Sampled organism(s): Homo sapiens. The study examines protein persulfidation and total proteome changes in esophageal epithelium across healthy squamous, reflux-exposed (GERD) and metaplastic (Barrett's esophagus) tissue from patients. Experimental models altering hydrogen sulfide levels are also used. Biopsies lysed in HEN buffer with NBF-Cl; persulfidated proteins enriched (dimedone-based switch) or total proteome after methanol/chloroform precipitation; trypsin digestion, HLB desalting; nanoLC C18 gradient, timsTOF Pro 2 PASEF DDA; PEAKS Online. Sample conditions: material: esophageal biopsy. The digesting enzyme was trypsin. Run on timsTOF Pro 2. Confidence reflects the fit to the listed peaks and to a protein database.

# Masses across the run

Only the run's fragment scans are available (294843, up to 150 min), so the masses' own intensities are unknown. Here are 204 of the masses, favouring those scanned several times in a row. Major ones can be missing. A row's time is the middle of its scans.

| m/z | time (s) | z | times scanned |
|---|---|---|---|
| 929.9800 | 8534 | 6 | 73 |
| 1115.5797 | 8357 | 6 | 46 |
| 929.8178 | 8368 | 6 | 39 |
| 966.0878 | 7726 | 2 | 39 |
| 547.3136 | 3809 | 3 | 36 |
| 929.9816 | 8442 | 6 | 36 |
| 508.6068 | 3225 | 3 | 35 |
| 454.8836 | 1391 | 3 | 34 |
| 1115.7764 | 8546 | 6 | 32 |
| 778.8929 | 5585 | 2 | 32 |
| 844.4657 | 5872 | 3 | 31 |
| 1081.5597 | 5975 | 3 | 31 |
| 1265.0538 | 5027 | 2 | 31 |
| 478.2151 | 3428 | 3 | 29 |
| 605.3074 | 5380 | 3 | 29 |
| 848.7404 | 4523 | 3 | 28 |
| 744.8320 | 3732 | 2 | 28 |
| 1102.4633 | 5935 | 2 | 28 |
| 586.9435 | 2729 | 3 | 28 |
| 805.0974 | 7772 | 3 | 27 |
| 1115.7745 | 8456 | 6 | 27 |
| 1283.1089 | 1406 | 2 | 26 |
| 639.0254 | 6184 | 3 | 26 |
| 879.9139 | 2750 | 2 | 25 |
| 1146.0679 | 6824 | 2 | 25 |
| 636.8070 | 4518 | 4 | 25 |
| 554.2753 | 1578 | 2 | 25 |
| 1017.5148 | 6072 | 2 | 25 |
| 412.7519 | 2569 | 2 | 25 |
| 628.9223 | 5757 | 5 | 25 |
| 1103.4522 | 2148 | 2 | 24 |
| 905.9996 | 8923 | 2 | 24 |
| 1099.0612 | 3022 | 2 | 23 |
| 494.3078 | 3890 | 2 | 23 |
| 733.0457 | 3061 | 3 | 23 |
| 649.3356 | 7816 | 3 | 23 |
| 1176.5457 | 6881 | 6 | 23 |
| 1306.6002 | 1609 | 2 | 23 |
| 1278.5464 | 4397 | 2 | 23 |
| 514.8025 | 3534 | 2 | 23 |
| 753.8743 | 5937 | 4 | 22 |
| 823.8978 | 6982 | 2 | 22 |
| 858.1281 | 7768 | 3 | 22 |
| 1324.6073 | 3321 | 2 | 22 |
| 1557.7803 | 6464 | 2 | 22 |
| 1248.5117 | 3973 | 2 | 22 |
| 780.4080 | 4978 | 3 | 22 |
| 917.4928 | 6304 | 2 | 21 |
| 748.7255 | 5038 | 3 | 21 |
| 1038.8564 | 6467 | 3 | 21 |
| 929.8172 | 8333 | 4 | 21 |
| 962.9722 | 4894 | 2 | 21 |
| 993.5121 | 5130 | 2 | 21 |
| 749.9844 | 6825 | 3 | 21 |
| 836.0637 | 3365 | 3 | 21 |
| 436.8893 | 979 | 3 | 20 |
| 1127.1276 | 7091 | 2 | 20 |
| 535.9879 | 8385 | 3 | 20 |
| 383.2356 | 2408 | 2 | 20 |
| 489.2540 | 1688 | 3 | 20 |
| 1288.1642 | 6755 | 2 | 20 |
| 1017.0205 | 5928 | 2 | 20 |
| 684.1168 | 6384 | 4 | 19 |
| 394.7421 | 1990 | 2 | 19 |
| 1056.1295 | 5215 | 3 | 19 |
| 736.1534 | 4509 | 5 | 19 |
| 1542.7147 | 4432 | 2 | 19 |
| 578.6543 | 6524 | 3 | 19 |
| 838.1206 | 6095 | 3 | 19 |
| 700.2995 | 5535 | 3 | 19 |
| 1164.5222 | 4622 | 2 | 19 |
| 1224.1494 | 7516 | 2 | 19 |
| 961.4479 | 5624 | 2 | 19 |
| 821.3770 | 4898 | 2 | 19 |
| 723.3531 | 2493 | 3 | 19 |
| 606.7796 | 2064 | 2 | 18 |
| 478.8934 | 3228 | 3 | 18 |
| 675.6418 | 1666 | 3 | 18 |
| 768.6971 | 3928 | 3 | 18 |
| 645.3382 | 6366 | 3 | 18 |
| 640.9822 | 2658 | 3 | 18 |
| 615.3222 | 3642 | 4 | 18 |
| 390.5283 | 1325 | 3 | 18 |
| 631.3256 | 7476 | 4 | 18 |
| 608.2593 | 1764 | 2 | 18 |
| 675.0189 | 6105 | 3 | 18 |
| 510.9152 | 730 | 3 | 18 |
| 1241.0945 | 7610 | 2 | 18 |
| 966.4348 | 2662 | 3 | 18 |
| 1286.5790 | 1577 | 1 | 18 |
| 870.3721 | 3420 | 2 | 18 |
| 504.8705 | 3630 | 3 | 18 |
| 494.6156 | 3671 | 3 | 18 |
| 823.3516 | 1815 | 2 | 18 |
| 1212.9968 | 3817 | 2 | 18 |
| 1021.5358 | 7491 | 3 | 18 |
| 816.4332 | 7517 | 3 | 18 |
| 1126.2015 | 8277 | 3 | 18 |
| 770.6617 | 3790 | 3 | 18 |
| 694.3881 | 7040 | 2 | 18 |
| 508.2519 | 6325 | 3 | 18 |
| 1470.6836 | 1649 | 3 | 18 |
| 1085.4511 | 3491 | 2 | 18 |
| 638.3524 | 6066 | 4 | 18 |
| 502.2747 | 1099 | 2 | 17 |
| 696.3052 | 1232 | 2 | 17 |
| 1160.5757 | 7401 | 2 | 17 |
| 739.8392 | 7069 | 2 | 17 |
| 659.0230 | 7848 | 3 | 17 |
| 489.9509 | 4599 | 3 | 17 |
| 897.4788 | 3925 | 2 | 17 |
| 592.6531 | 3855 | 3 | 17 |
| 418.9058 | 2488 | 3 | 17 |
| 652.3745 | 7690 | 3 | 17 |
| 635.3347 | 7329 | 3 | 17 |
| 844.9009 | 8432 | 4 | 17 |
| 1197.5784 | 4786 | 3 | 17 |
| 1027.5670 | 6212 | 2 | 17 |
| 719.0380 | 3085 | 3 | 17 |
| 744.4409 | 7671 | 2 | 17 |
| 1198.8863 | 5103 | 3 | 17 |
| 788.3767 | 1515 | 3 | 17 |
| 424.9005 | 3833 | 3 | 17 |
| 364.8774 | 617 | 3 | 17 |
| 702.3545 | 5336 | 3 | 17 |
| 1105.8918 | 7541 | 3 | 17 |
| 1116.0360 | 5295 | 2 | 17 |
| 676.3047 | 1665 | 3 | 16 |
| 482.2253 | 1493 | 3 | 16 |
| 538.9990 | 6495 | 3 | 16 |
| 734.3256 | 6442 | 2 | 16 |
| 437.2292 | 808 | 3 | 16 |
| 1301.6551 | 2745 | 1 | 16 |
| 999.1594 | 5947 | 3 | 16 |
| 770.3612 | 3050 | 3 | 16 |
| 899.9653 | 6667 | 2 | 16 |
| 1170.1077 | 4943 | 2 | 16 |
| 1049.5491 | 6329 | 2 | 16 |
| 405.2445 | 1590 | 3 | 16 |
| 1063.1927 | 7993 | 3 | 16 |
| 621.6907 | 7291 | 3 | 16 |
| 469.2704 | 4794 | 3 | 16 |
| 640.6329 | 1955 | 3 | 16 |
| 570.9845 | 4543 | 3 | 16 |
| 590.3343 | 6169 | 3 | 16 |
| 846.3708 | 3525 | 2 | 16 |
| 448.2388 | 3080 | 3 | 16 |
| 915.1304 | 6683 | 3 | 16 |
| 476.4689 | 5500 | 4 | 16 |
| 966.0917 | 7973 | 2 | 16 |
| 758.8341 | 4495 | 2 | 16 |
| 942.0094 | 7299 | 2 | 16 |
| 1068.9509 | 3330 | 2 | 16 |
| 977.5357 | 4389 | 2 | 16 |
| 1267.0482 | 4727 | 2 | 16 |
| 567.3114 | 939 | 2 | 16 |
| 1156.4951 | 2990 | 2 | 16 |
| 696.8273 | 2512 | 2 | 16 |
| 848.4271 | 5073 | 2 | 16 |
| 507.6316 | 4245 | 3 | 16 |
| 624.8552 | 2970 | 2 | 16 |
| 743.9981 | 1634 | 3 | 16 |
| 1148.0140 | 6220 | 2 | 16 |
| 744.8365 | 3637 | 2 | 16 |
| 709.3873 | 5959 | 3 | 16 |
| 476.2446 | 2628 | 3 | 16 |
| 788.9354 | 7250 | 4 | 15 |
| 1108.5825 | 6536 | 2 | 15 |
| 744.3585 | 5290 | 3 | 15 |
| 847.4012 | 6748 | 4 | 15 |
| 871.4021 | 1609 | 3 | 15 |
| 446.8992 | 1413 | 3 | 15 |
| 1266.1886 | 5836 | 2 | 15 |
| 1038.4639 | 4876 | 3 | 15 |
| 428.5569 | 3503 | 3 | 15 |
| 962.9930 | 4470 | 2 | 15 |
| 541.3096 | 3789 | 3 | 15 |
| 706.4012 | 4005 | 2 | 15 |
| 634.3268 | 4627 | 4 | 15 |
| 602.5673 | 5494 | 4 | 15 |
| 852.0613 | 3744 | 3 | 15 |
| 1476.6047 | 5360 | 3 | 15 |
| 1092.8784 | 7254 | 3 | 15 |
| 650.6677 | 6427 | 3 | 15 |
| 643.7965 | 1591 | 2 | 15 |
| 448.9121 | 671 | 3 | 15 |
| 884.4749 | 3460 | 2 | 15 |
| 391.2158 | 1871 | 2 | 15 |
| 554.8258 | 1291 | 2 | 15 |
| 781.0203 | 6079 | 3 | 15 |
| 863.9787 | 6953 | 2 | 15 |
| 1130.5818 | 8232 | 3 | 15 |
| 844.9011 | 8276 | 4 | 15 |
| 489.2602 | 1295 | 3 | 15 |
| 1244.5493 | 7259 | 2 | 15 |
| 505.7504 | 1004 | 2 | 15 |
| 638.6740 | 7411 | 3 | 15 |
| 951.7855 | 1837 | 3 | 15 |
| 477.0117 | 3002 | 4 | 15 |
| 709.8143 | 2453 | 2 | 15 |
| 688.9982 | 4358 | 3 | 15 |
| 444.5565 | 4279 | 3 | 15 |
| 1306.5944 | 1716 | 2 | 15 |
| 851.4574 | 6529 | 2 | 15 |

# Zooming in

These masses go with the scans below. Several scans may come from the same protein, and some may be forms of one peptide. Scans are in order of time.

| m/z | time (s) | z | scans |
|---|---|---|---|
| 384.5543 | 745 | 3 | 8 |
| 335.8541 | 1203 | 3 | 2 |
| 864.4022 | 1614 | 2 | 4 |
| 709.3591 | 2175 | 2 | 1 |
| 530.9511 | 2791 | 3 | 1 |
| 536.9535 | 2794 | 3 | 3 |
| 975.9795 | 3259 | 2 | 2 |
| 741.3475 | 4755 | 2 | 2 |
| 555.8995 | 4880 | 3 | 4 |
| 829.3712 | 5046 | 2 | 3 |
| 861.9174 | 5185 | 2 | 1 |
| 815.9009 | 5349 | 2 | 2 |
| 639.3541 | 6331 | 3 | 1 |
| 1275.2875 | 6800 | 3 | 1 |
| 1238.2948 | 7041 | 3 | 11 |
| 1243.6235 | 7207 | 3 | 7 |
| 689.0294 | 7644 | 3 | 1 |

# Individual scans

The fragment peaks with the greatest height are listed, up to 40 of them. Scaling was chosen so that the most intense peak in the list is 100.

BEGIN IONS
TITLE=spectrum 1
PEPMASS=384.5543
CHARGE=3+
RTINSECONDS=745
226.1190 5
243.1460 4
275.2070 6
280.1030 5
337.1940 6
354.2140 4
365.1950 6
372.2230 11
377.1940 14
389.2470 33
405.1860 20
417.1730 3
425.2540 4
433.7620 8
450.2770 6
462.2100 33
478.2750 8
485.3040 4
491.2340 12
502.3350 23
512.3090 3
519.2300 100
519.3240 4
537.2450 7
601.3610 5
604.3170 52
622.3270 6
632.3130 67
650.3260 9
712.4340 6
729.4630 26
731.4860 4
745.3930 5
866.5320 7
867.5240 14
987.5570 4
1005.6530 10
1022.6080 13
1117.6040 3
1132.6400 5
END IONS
Peak annotations: y2 +KK 275.2070, y3 +N 389.2470, y4 +I 502.3350, y7 +GGL 729.4630, y8 +H 866.5320, y8^2+ 433.7620, y10 +GV 1022.6080, b6 537.2450, b7 +L 650.3260, y3-NH3 372.2230, y4-NH3 485.3040, y7-NH3 712.4340, y8-NH3^2+ 425.2540, b4-H2O 405.1860, b5-H2O 462.2100, b6-H2O 519.2300, b7-H2O 632.3130, b8-H2O 745.3930, a7 622.3270, int. NK 243.1460, int. HGGL 365.1950
Candidate: EGVHGGLINKK
Confidence: 0.99
Protein: Profilin-1 (PFN1, P07737)

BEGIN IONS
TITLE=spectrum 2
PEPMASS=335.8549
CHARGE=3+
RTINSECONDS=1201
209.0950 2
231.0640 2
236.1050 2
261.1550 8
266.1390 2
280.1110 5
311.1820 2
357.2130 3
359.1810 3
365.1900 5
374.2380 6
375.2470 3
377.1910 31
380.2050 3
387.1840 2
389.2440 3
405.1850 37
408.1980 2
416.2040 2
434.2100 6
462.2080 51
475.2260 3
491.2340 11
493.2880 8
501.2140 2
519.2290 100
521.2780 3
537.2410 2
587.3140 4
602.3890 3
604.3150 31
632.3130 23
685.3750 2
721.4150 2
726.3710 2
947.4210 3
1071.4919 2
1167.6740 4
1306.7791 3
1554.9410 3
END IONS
Peak annotations: y2 +NK 261.1550, y3 +I 374.2380, b4 405.1850, b5 +G 462.2080, b6 +G 519.2290, b7 +L 632.3130, y3-NH3 357.2130, b6-H2O 501.2140, a4 377.1910, a5 434.2100, a6 491.2340, a7 604.3150, int. HGGL 365.1900
Candidate: (pyro)-EGVHGGLINK
Confidence: 0.70
Could also be: other, 0.30
Protein: Profilin-1 (PFN1, P07737), if the peptide is right

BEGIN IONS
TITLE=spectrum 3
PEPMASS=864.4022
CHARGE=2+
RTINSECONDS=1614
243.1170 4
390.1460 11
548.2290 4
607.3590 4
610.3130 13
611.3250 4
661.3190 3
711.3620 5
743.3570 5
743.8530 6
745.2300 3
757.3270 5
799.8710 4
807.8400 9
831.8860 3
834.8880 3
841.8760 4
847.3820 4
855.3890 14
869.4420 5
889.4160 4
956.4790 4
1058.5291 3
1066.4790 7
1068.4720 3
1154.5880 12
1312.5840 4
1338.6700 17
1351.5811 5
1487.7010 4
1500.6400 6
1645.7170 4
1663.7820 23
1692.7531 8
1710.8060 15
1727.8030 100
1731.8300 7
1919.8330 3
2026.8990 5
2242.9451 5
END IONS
Peak annotations: y9 869.4420, y10 +S 956.4790, y12 +PT 1154.5880, y14 +PS 1338.6700, y15^2+ +M(ox) 743.3570, b3 +NQM(ox) 390.1460, y14-NH3^2+ 661.3190, y15-CH4SO^2+ 711.3620, precursor 1727.8030, y15^2+ isotope 743.8530
Candidate: NQM(ox)PSPTSTGTPSPGPR
Confidence: 0.90
Protein: Receptor-interacting serine/threonine-protein kinase 3 (RIPK3, Q9Y572)

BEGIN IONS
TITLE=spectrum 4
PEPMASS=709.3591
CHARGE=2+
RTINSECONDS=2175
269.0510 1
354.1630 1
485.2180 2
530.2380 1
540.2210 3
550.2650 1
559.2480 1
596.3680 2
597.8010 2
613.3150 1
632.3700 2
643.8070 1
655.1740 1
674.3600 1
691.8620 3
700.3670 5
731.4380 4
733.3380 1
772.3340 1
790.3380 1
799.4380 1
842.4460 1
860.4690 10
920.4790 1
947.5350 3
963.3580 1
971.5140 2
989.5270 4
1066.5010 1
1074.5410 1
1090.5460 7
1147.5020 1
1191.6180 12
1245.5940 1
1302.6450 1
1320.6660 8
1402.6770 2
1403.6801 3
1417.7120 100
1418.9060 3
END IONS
Peak annotations: y5 632.3700, y6 +V 731.4380, y7 +E 860.4690, y8 +E 989.5270, y10 +TT 1191.6180, y11 +E 1320.6660, y8-H2O 971.5140, y11-H2O 1302.6450, b5-H2O 540.2210, precursor 1417.7120
Candidate: PETTEEVTDLKR
Confidence: 0.99
Protein: Shootin-1 (SHTN1, A0MZ66)

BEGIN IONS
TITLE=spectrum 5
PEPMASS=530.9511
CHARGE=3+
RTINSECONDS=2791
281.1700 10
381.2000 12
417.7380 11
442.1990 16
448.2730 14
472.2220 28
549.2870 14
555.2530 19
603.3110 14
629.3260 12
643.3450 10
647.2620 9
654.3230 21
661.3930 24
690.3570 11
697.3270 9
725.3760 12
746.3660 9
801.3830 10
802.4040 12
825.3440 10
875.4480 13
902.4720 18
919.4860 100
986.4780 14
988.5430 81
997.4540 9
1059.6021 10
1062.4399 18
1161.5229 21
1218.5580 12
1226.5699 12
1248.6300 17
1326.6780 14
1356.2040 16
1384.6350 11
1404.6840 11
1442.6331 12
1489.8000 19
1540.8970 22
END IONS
Peak annotations: y4 448.2730, y6 +NV 661.3930, y9 +PT(-h2o)F 988.5430, y10 +A 1059.6021, y15 1489.8000, b7 603.3110, y13-NH3^2+ 629.3260, b14-NH3 1326.6780
Candidate: TKSTGGAPT(-h2o)FNVTVTK
Confidence: 0.35
Could also be: other, 0.65
Protein: Profilin-1 (PFN1, P07737), if the peptide is right

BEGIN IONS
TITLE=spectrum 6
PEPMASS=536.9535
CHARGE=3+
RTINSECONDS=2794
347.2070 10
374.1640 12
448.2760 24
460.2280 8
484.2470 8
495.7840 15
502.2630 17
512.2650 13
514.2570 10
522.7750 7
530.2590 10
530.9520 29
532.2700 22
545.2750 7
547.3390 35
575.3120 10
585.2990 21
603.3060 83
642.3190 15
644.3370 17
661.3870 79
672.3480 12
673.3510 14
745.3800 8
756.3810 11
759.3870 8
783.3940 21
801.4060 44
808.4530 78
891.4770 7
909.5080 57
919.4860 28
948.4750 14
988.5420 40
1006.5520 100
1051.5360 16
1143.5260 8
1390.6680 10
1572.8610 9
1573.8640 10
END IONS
Peak annotations: y4 448.2760, y5 +V 547.3390, y6 +N 661.3870, y7 +F 808.4530, y8 +T 909.5080, y9 +P 1006.5520, b6 532.2700, b7 +A 603.3060, b9 +PT 801.4060, b10 +F 948.4750, y9-H2O 988.5420, b6-H2O 514.2570, b7-H2O 585.2990, b9-H2O 783.3940, b14-H2O^2+ 672.3480, a7 575.3120, precursor-H2O^3+ 530.9520
Candidate: TKSTGGAPTFNVTVTK
Confidence: 0.90
Protein: Profilin-1 (PFN1, P07737)

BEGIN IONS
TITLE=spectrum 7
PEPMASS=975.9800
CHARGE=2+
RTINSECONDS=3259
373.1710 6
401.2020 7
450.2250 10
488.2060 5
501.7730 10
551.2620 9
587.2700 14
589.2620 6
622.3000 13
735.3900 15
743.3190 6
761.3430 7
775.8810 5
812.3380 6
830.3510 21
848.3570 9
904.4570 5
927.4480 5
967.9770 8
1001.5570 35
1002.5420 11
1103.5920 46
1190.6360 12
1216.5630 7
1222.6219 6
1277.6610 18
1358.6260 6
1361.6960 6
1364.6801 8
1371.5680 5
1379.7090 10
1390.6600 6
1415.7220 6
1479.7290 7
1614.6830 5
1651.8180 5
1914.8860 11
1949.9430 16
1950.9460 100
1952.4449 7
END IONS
Peak annotations: y4 450.2250, y5 +T 551.2620, y6 +A 622.3000, y7 +L 735.3900, y11 1103.5920, y12 +S 1190.6360, y13 +S 1277.6610, y14 +S 1364.6801, y15 +D 1479.7290, y16^2+ +A 775.8810, b4 401.2020, b6 +AD 587.2700, b8 +SS 761.3430, b9 +S 848.3570, b13 1216.5630, b8-H2O 743.3190, b9-H2O 830.3510, precursor 1950.9460, int. TAEA 373.1710
Candidate: VTAEADSSSPTGILATSESK
Confidence: 0.99
Protein: Shootin-1 (SHTN1, A0MZ66)

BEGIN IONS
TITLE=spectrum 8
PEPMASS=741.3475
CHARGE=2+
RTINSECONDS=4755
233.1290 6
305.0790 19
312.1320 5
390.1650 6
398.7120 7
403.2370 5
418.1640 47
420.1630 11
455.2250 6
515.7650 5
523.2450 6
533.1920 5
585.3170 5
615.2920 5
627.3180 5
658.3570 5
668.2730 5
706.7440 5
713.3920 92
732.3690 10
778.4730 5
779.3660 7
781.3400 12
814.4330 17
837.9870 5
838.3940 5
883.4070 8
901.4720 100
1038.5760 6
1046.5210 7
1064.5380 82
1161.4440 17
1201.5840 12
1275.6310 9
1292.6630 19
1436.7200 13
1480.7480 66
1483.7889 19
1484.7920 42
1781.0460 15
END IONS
Peak annotations: y7 713.3920, y8 +T 814.4330, y9 +S 901.4720, y10 +Y 1064.5380, y12 +DL 1292.6630, b2 +(ac)-M(ox)D 305.0790, b3 +L 418.1640, y8-H2O^2+ 398.7120, y10-H2O 1046.5210, y12-NH3 1275.6310, a3 390.1650
Candidate: (ac)-M(ox)DLYSTPAAALDR
Confidence: 0.99
Protein: 2'-5'-oligoadenylate synthase 3 (OAS3, Q9Y6K5)

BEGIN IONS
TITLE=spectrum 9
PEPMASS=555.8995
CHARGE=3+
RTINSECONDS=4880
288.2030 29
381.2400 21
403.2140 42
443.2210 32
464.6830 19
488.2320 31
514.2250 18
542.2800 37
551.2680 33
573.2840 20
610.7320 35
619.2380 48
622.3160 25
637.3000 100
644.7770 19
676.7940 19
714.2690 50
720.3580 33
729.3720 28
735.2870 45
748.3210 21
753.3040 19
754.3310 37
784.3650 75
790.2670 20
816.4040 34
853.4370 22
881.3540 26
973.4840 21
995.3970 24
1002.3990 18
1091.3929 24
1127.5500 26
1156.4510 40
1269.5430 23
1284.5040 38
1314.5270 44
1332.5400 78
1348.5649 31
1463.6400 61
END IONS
Peak annotations: y2 +LR 288.2030, y5 +SM(ox)D 637.3000, y6 +F 784.3650, y10^2+ 619.2380, y12 +LL 1463.6400, y9-H2O 1091.3929, y10-NH3^2+ 610.7320, y11-H2O 1332.5400
Candidate: DSLLQDGEFSM(ox)DLR and an aluminium ion in place of three protons (+23.958 Da), position not fixed by the fragments
Confidence: 0.40
Could also be: other, 0.60
Protein: Profilin-1 (PFN1, P07737), if the peptide is right

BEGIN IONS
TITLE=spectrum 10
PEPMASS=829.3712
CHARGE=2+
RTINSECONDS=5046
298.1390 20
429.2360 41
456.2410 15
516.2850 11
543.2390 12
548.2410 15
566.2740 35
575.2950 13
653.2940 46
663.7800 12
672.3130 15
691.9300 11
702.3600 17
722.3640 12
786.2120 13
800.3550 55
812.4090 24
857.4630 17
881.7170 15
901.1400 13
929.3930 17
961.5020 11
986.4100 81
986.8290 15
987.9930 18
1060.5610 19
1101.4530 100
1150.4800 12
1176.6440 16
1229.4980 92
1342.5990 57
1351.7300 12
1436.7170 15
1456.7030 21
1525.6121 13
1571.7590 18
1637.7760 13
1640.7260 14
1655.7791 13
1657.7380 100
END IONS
Peak annotations: y5 653.2940, y6 +F 800.3550, y7 +E 929.3930, y8 +G 986.4100, y9 +D 1101.4530, y10 +Q 1229.4980, y11 +L 1342.5990, b4 429.2360, b6 +QD 672.3130, y4-H2O 548.2410, b3-H2O 298.1390
Candidate: DSLLQDGEFSM(diox)DLR
Confidence: 0.85
Could also be: other, 0.15
Protein: Profilin-1 (PFN1, P07737)

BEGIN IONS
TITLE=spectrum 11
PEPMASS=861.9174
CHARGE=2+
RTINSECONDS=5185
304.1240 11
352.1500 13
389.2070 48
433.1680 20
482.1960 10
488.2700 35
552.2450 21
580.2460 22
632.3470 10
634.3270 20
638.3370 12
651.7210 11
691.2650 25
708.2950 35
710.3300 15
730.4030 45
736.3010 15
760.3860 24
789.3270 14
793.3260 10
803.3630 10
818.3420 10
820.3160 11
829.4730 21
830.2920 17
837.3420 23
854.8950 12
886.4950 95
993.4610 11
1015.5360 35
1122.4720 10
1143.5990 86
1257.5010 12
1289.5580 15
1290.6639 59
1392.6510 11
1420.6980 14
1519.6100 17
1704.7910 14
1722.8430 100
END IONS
Peak annotations: y3 +DVR 389.2070, y6 +ELV 730.4030, y7 +V 829.4730, y8 +G 886.4950, y9 +E 1015.5360, y10 +Q 1143.5990, y11 +F 1290.6639, b4 433.1680, b5 +F 580.2460, b6 +Q 708.2950, b7 +E 837.3420, b10 +GVE 1122.4720, b6-NH3 691.2650, b7-NH3 820.3160, a5 552.2450
Candidate: GM(ox)VEFQEGVELVDVR
Confidence: 0.99
Protein: Integrin beta-4 (ITGB4, P16144)

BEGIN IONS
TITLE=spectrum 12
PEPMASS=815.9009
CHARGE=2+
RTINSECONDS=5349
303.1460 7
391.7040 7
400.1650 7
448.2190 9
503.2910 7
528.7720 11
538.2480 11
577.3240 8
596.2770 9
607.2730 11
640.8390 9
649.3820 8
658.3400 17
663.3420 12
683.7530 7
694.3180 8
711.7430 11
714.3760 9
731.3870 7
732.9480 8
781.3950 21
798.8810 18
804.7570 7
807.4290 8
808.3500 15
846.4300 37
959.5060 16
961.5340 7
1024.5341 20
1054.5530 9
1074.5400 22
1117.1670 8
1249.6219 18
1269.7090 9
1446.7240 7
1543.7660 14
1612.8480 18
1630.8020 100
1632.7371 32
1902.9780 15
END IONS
Peak annotations: nothing assigned
Candidate: none found

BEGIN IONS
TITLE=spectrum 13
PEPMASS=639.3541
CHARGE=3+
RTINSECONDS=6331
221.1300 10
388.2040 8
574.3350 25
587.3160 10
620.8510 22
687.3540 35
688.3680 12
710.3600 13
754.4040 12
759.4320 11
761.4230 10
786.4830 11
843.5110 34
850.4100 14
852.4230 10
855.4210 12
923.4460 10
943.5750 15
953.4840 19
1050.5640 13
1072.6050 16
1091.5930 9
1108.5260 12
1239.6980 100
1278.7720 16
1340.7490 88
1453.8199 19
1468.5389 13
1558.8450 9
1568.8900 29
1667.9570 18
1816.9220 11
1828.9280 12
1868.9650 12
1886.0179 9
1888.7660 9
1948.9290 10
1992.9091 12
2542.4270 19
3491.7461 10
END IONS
Peak annotations: nothing assigned
Candidate: no confident match

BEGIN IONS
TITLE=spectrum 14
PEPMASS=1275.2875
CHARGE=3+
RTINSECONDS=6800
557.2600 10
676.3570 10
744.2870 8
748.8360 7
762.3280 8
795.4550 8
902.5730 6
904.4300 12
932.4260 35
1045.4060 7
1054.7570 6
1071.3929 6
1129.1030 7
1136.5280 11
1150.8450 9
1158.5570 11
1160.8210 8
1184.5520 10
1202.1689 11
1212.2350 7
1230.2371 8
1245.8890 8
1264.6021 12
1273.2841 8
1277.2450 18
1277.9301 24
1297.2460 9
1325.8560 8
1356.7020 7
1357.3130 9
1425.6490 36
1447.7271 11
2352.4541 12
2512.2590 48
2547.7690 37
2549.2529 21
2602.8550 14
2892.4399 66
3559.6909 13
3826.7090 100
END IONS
Peak annotations: y10^2+ 557.2600, y11 +A 1184.5520, y14 +PGS 1425.6490, y15^2+ +A 748.8360, y26 2512.2590, y30 2892.4399, b8 762.3280, b10 +GI 932.4260, y13-CH4SO 1264.6021
Candidate: ENSGSSSIGIPIAVPTPSPPTIGPAAPGSAPGSQYGTM(ox)TR
Confidence: 0.60
Could also be: other, 0.40
Protein: a variant or close relative of Abl interactor 1 (ABI1, Q8IZP0), if the peptide is right

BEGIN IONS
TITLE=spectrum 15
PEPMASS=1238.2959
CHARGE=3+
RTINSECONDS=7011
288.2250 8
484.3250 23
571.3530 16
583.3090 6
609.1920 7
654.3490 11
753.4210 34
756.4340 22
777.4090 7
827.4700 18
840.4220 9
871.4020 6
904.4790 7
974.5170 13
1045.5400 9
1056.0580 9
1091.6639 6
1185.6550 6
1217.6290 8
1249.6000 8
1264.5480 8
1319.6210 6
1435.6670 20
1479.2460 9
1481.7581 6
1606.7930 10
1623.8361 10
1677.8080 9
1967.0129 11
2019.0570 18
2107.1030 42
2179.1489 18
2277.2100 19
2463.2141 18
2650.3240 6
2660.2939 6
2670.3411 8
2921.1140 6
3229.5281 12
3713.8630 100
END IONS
Peak annotations: y4 484.3250, y5 +S 571.3530, y7 +GQ 756.4340, y8 +A 827.4700, y9 +M(ox) 974.5170, y10 +A 1045.5400, y12 +GM(ox) 1249.6000, y14 +DA 1435.6670, y28 2660.2939, b6 583.3090, b7 +A 654.3490, b8 +V 753.4210, b17 1623.8361, b24 2179.1489, b35 3229.5281, y35-NH3^2+ 1677.8080, b17-NH3 1606.7930, b22-H2O 2019.0570, b29-H2O 2650.3240
Candidate: AQAALQAVNSVQSGNLALAASAAAVDAGM(ox)AM(ox)AGQSPVLR
Confidence: 0.90
Protein: Polypyrimidine tract-binding protein 1 (PTBP1, P26599)

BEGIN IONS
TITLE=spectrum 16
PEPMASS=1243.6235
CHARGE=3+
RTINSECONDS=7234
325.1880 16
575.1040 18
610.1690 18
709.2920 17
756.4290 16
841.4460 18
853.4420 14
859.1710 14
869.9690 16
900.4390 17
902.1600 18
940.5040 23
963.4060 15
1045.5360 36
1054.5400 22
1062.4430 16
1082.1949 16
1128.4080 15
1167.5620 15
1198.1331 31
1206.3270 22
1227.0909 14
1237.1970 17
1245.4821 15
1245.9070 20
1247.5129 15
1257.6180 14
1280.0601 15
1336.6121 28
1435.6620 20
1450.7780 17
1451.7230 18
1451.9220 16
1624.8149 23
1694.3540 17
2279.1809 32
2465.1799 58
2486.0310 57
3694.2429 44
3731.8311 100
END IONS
Peak annotations: nothing assigned
Candidate: no confident match

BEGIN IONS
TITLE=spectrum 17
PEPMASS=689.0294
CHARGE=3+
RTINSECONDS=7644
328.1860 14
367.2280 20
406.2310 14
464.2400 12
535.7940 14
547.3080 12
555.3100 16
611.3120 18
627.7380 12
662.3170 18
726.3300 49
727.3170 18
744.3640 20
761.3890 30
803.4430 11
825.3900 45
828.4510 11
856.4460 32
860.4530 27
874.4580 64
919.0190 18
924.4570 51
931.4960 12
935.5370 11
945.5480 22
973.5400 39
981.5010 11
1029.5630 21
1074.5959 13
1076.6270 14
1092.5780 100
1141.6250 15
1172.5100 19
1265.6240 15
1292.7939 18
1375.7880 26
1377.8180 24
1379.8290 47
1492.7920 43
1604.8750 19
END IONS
Peak annotations: y6 726.3300, y7 +V 825.3900, y8 +V 924.4570, b8 874.4580, b9 +V 973.5400, b11 +PA 1141.6250, y7-CH4SO 761.3890, y9-CH4SO 931.4960, b8-H2O 856.4460
Candidate: VILQDFTGVPAVVDFAAM(ox)R
Confidence: 0.90
Protein: Cytoplasmic aconitate hydratase (ACO1, P21399)

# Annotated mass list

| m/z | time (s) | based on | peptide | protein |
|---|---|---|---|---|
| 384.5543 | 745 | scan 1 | EGVHGGLINKK | PFN1 |
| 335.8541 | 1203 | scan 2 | (pyro)-EGVHGGLINK (uncertain) | PFN1, if the peptide is right |
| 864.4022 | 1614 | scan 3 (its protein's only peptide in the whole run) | NQM(ox)PSPTSTGTPSPGPR | RIPK3 (rests on one peptide) |
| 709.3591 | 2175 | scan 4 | PETTEEVTDLKR | SHTN1 |
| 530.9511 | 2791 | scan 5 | TKSTGGAPT(-h2o)FNVTVTK (only a guess) | PFN1, if the peptide is right |
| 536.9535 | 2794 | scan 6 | TKSTGGAPTFNVTVTK | PFN1 |
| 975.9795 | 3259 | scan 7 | VTAEADSSSPTGILATSESK | SHTN1 |
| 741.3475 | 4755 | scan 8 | (ac)-M(ox)DLYSTPAAALDR | OAS3 |
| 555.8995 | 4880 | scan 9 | DSLLQDGEFSM(ox)DLR with an aluminium ion in place of three protons (+23.958 Da); the site is not settled (only a guess) | PFN1, if the peptide is right |
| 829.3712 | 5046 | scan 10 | DSLLQDGEFSM(diox)DLR | PFN1 |
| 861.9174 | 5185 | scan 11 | GM(ox)VEFQEGVELVDVR | ITGB4 |
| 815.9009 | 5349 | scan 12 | unknown | - |
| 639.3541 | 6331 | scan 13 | unknown | - |
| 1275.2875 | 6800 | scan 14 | ENSGSSSIGIPIAVPTPSPPTIGPAAPGSAPGSQYGTM(ox)TR (uncertain) | a variant or close relative of ABI1, if the peptide is right |
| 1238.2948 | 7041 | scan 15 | AQAALQAVNSVQSGNLALAASAAAVDAGM(ox)AM(ox)AGQSPVLR | PTBP1 |
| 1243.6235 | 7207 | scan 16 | unknown | - |
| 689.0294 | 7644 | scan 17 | VILQDFTGVPAVVDFAAM(ox)R | ACO1 |

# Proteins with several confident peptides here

- Scans 1, 6 and 10: 3 peptides of Profilin-1 (PFN1, P07737). These scans cover residues 76-105 and 117-127 of its 140 residues. Scans 2, 5 and 9 may belong here too.
- Scans 4 and 7: 2 peptides of Shootin-1 (SHTN1, A0MZ66). These scans cover residues 396-407 and 486-505 of its 631 residues.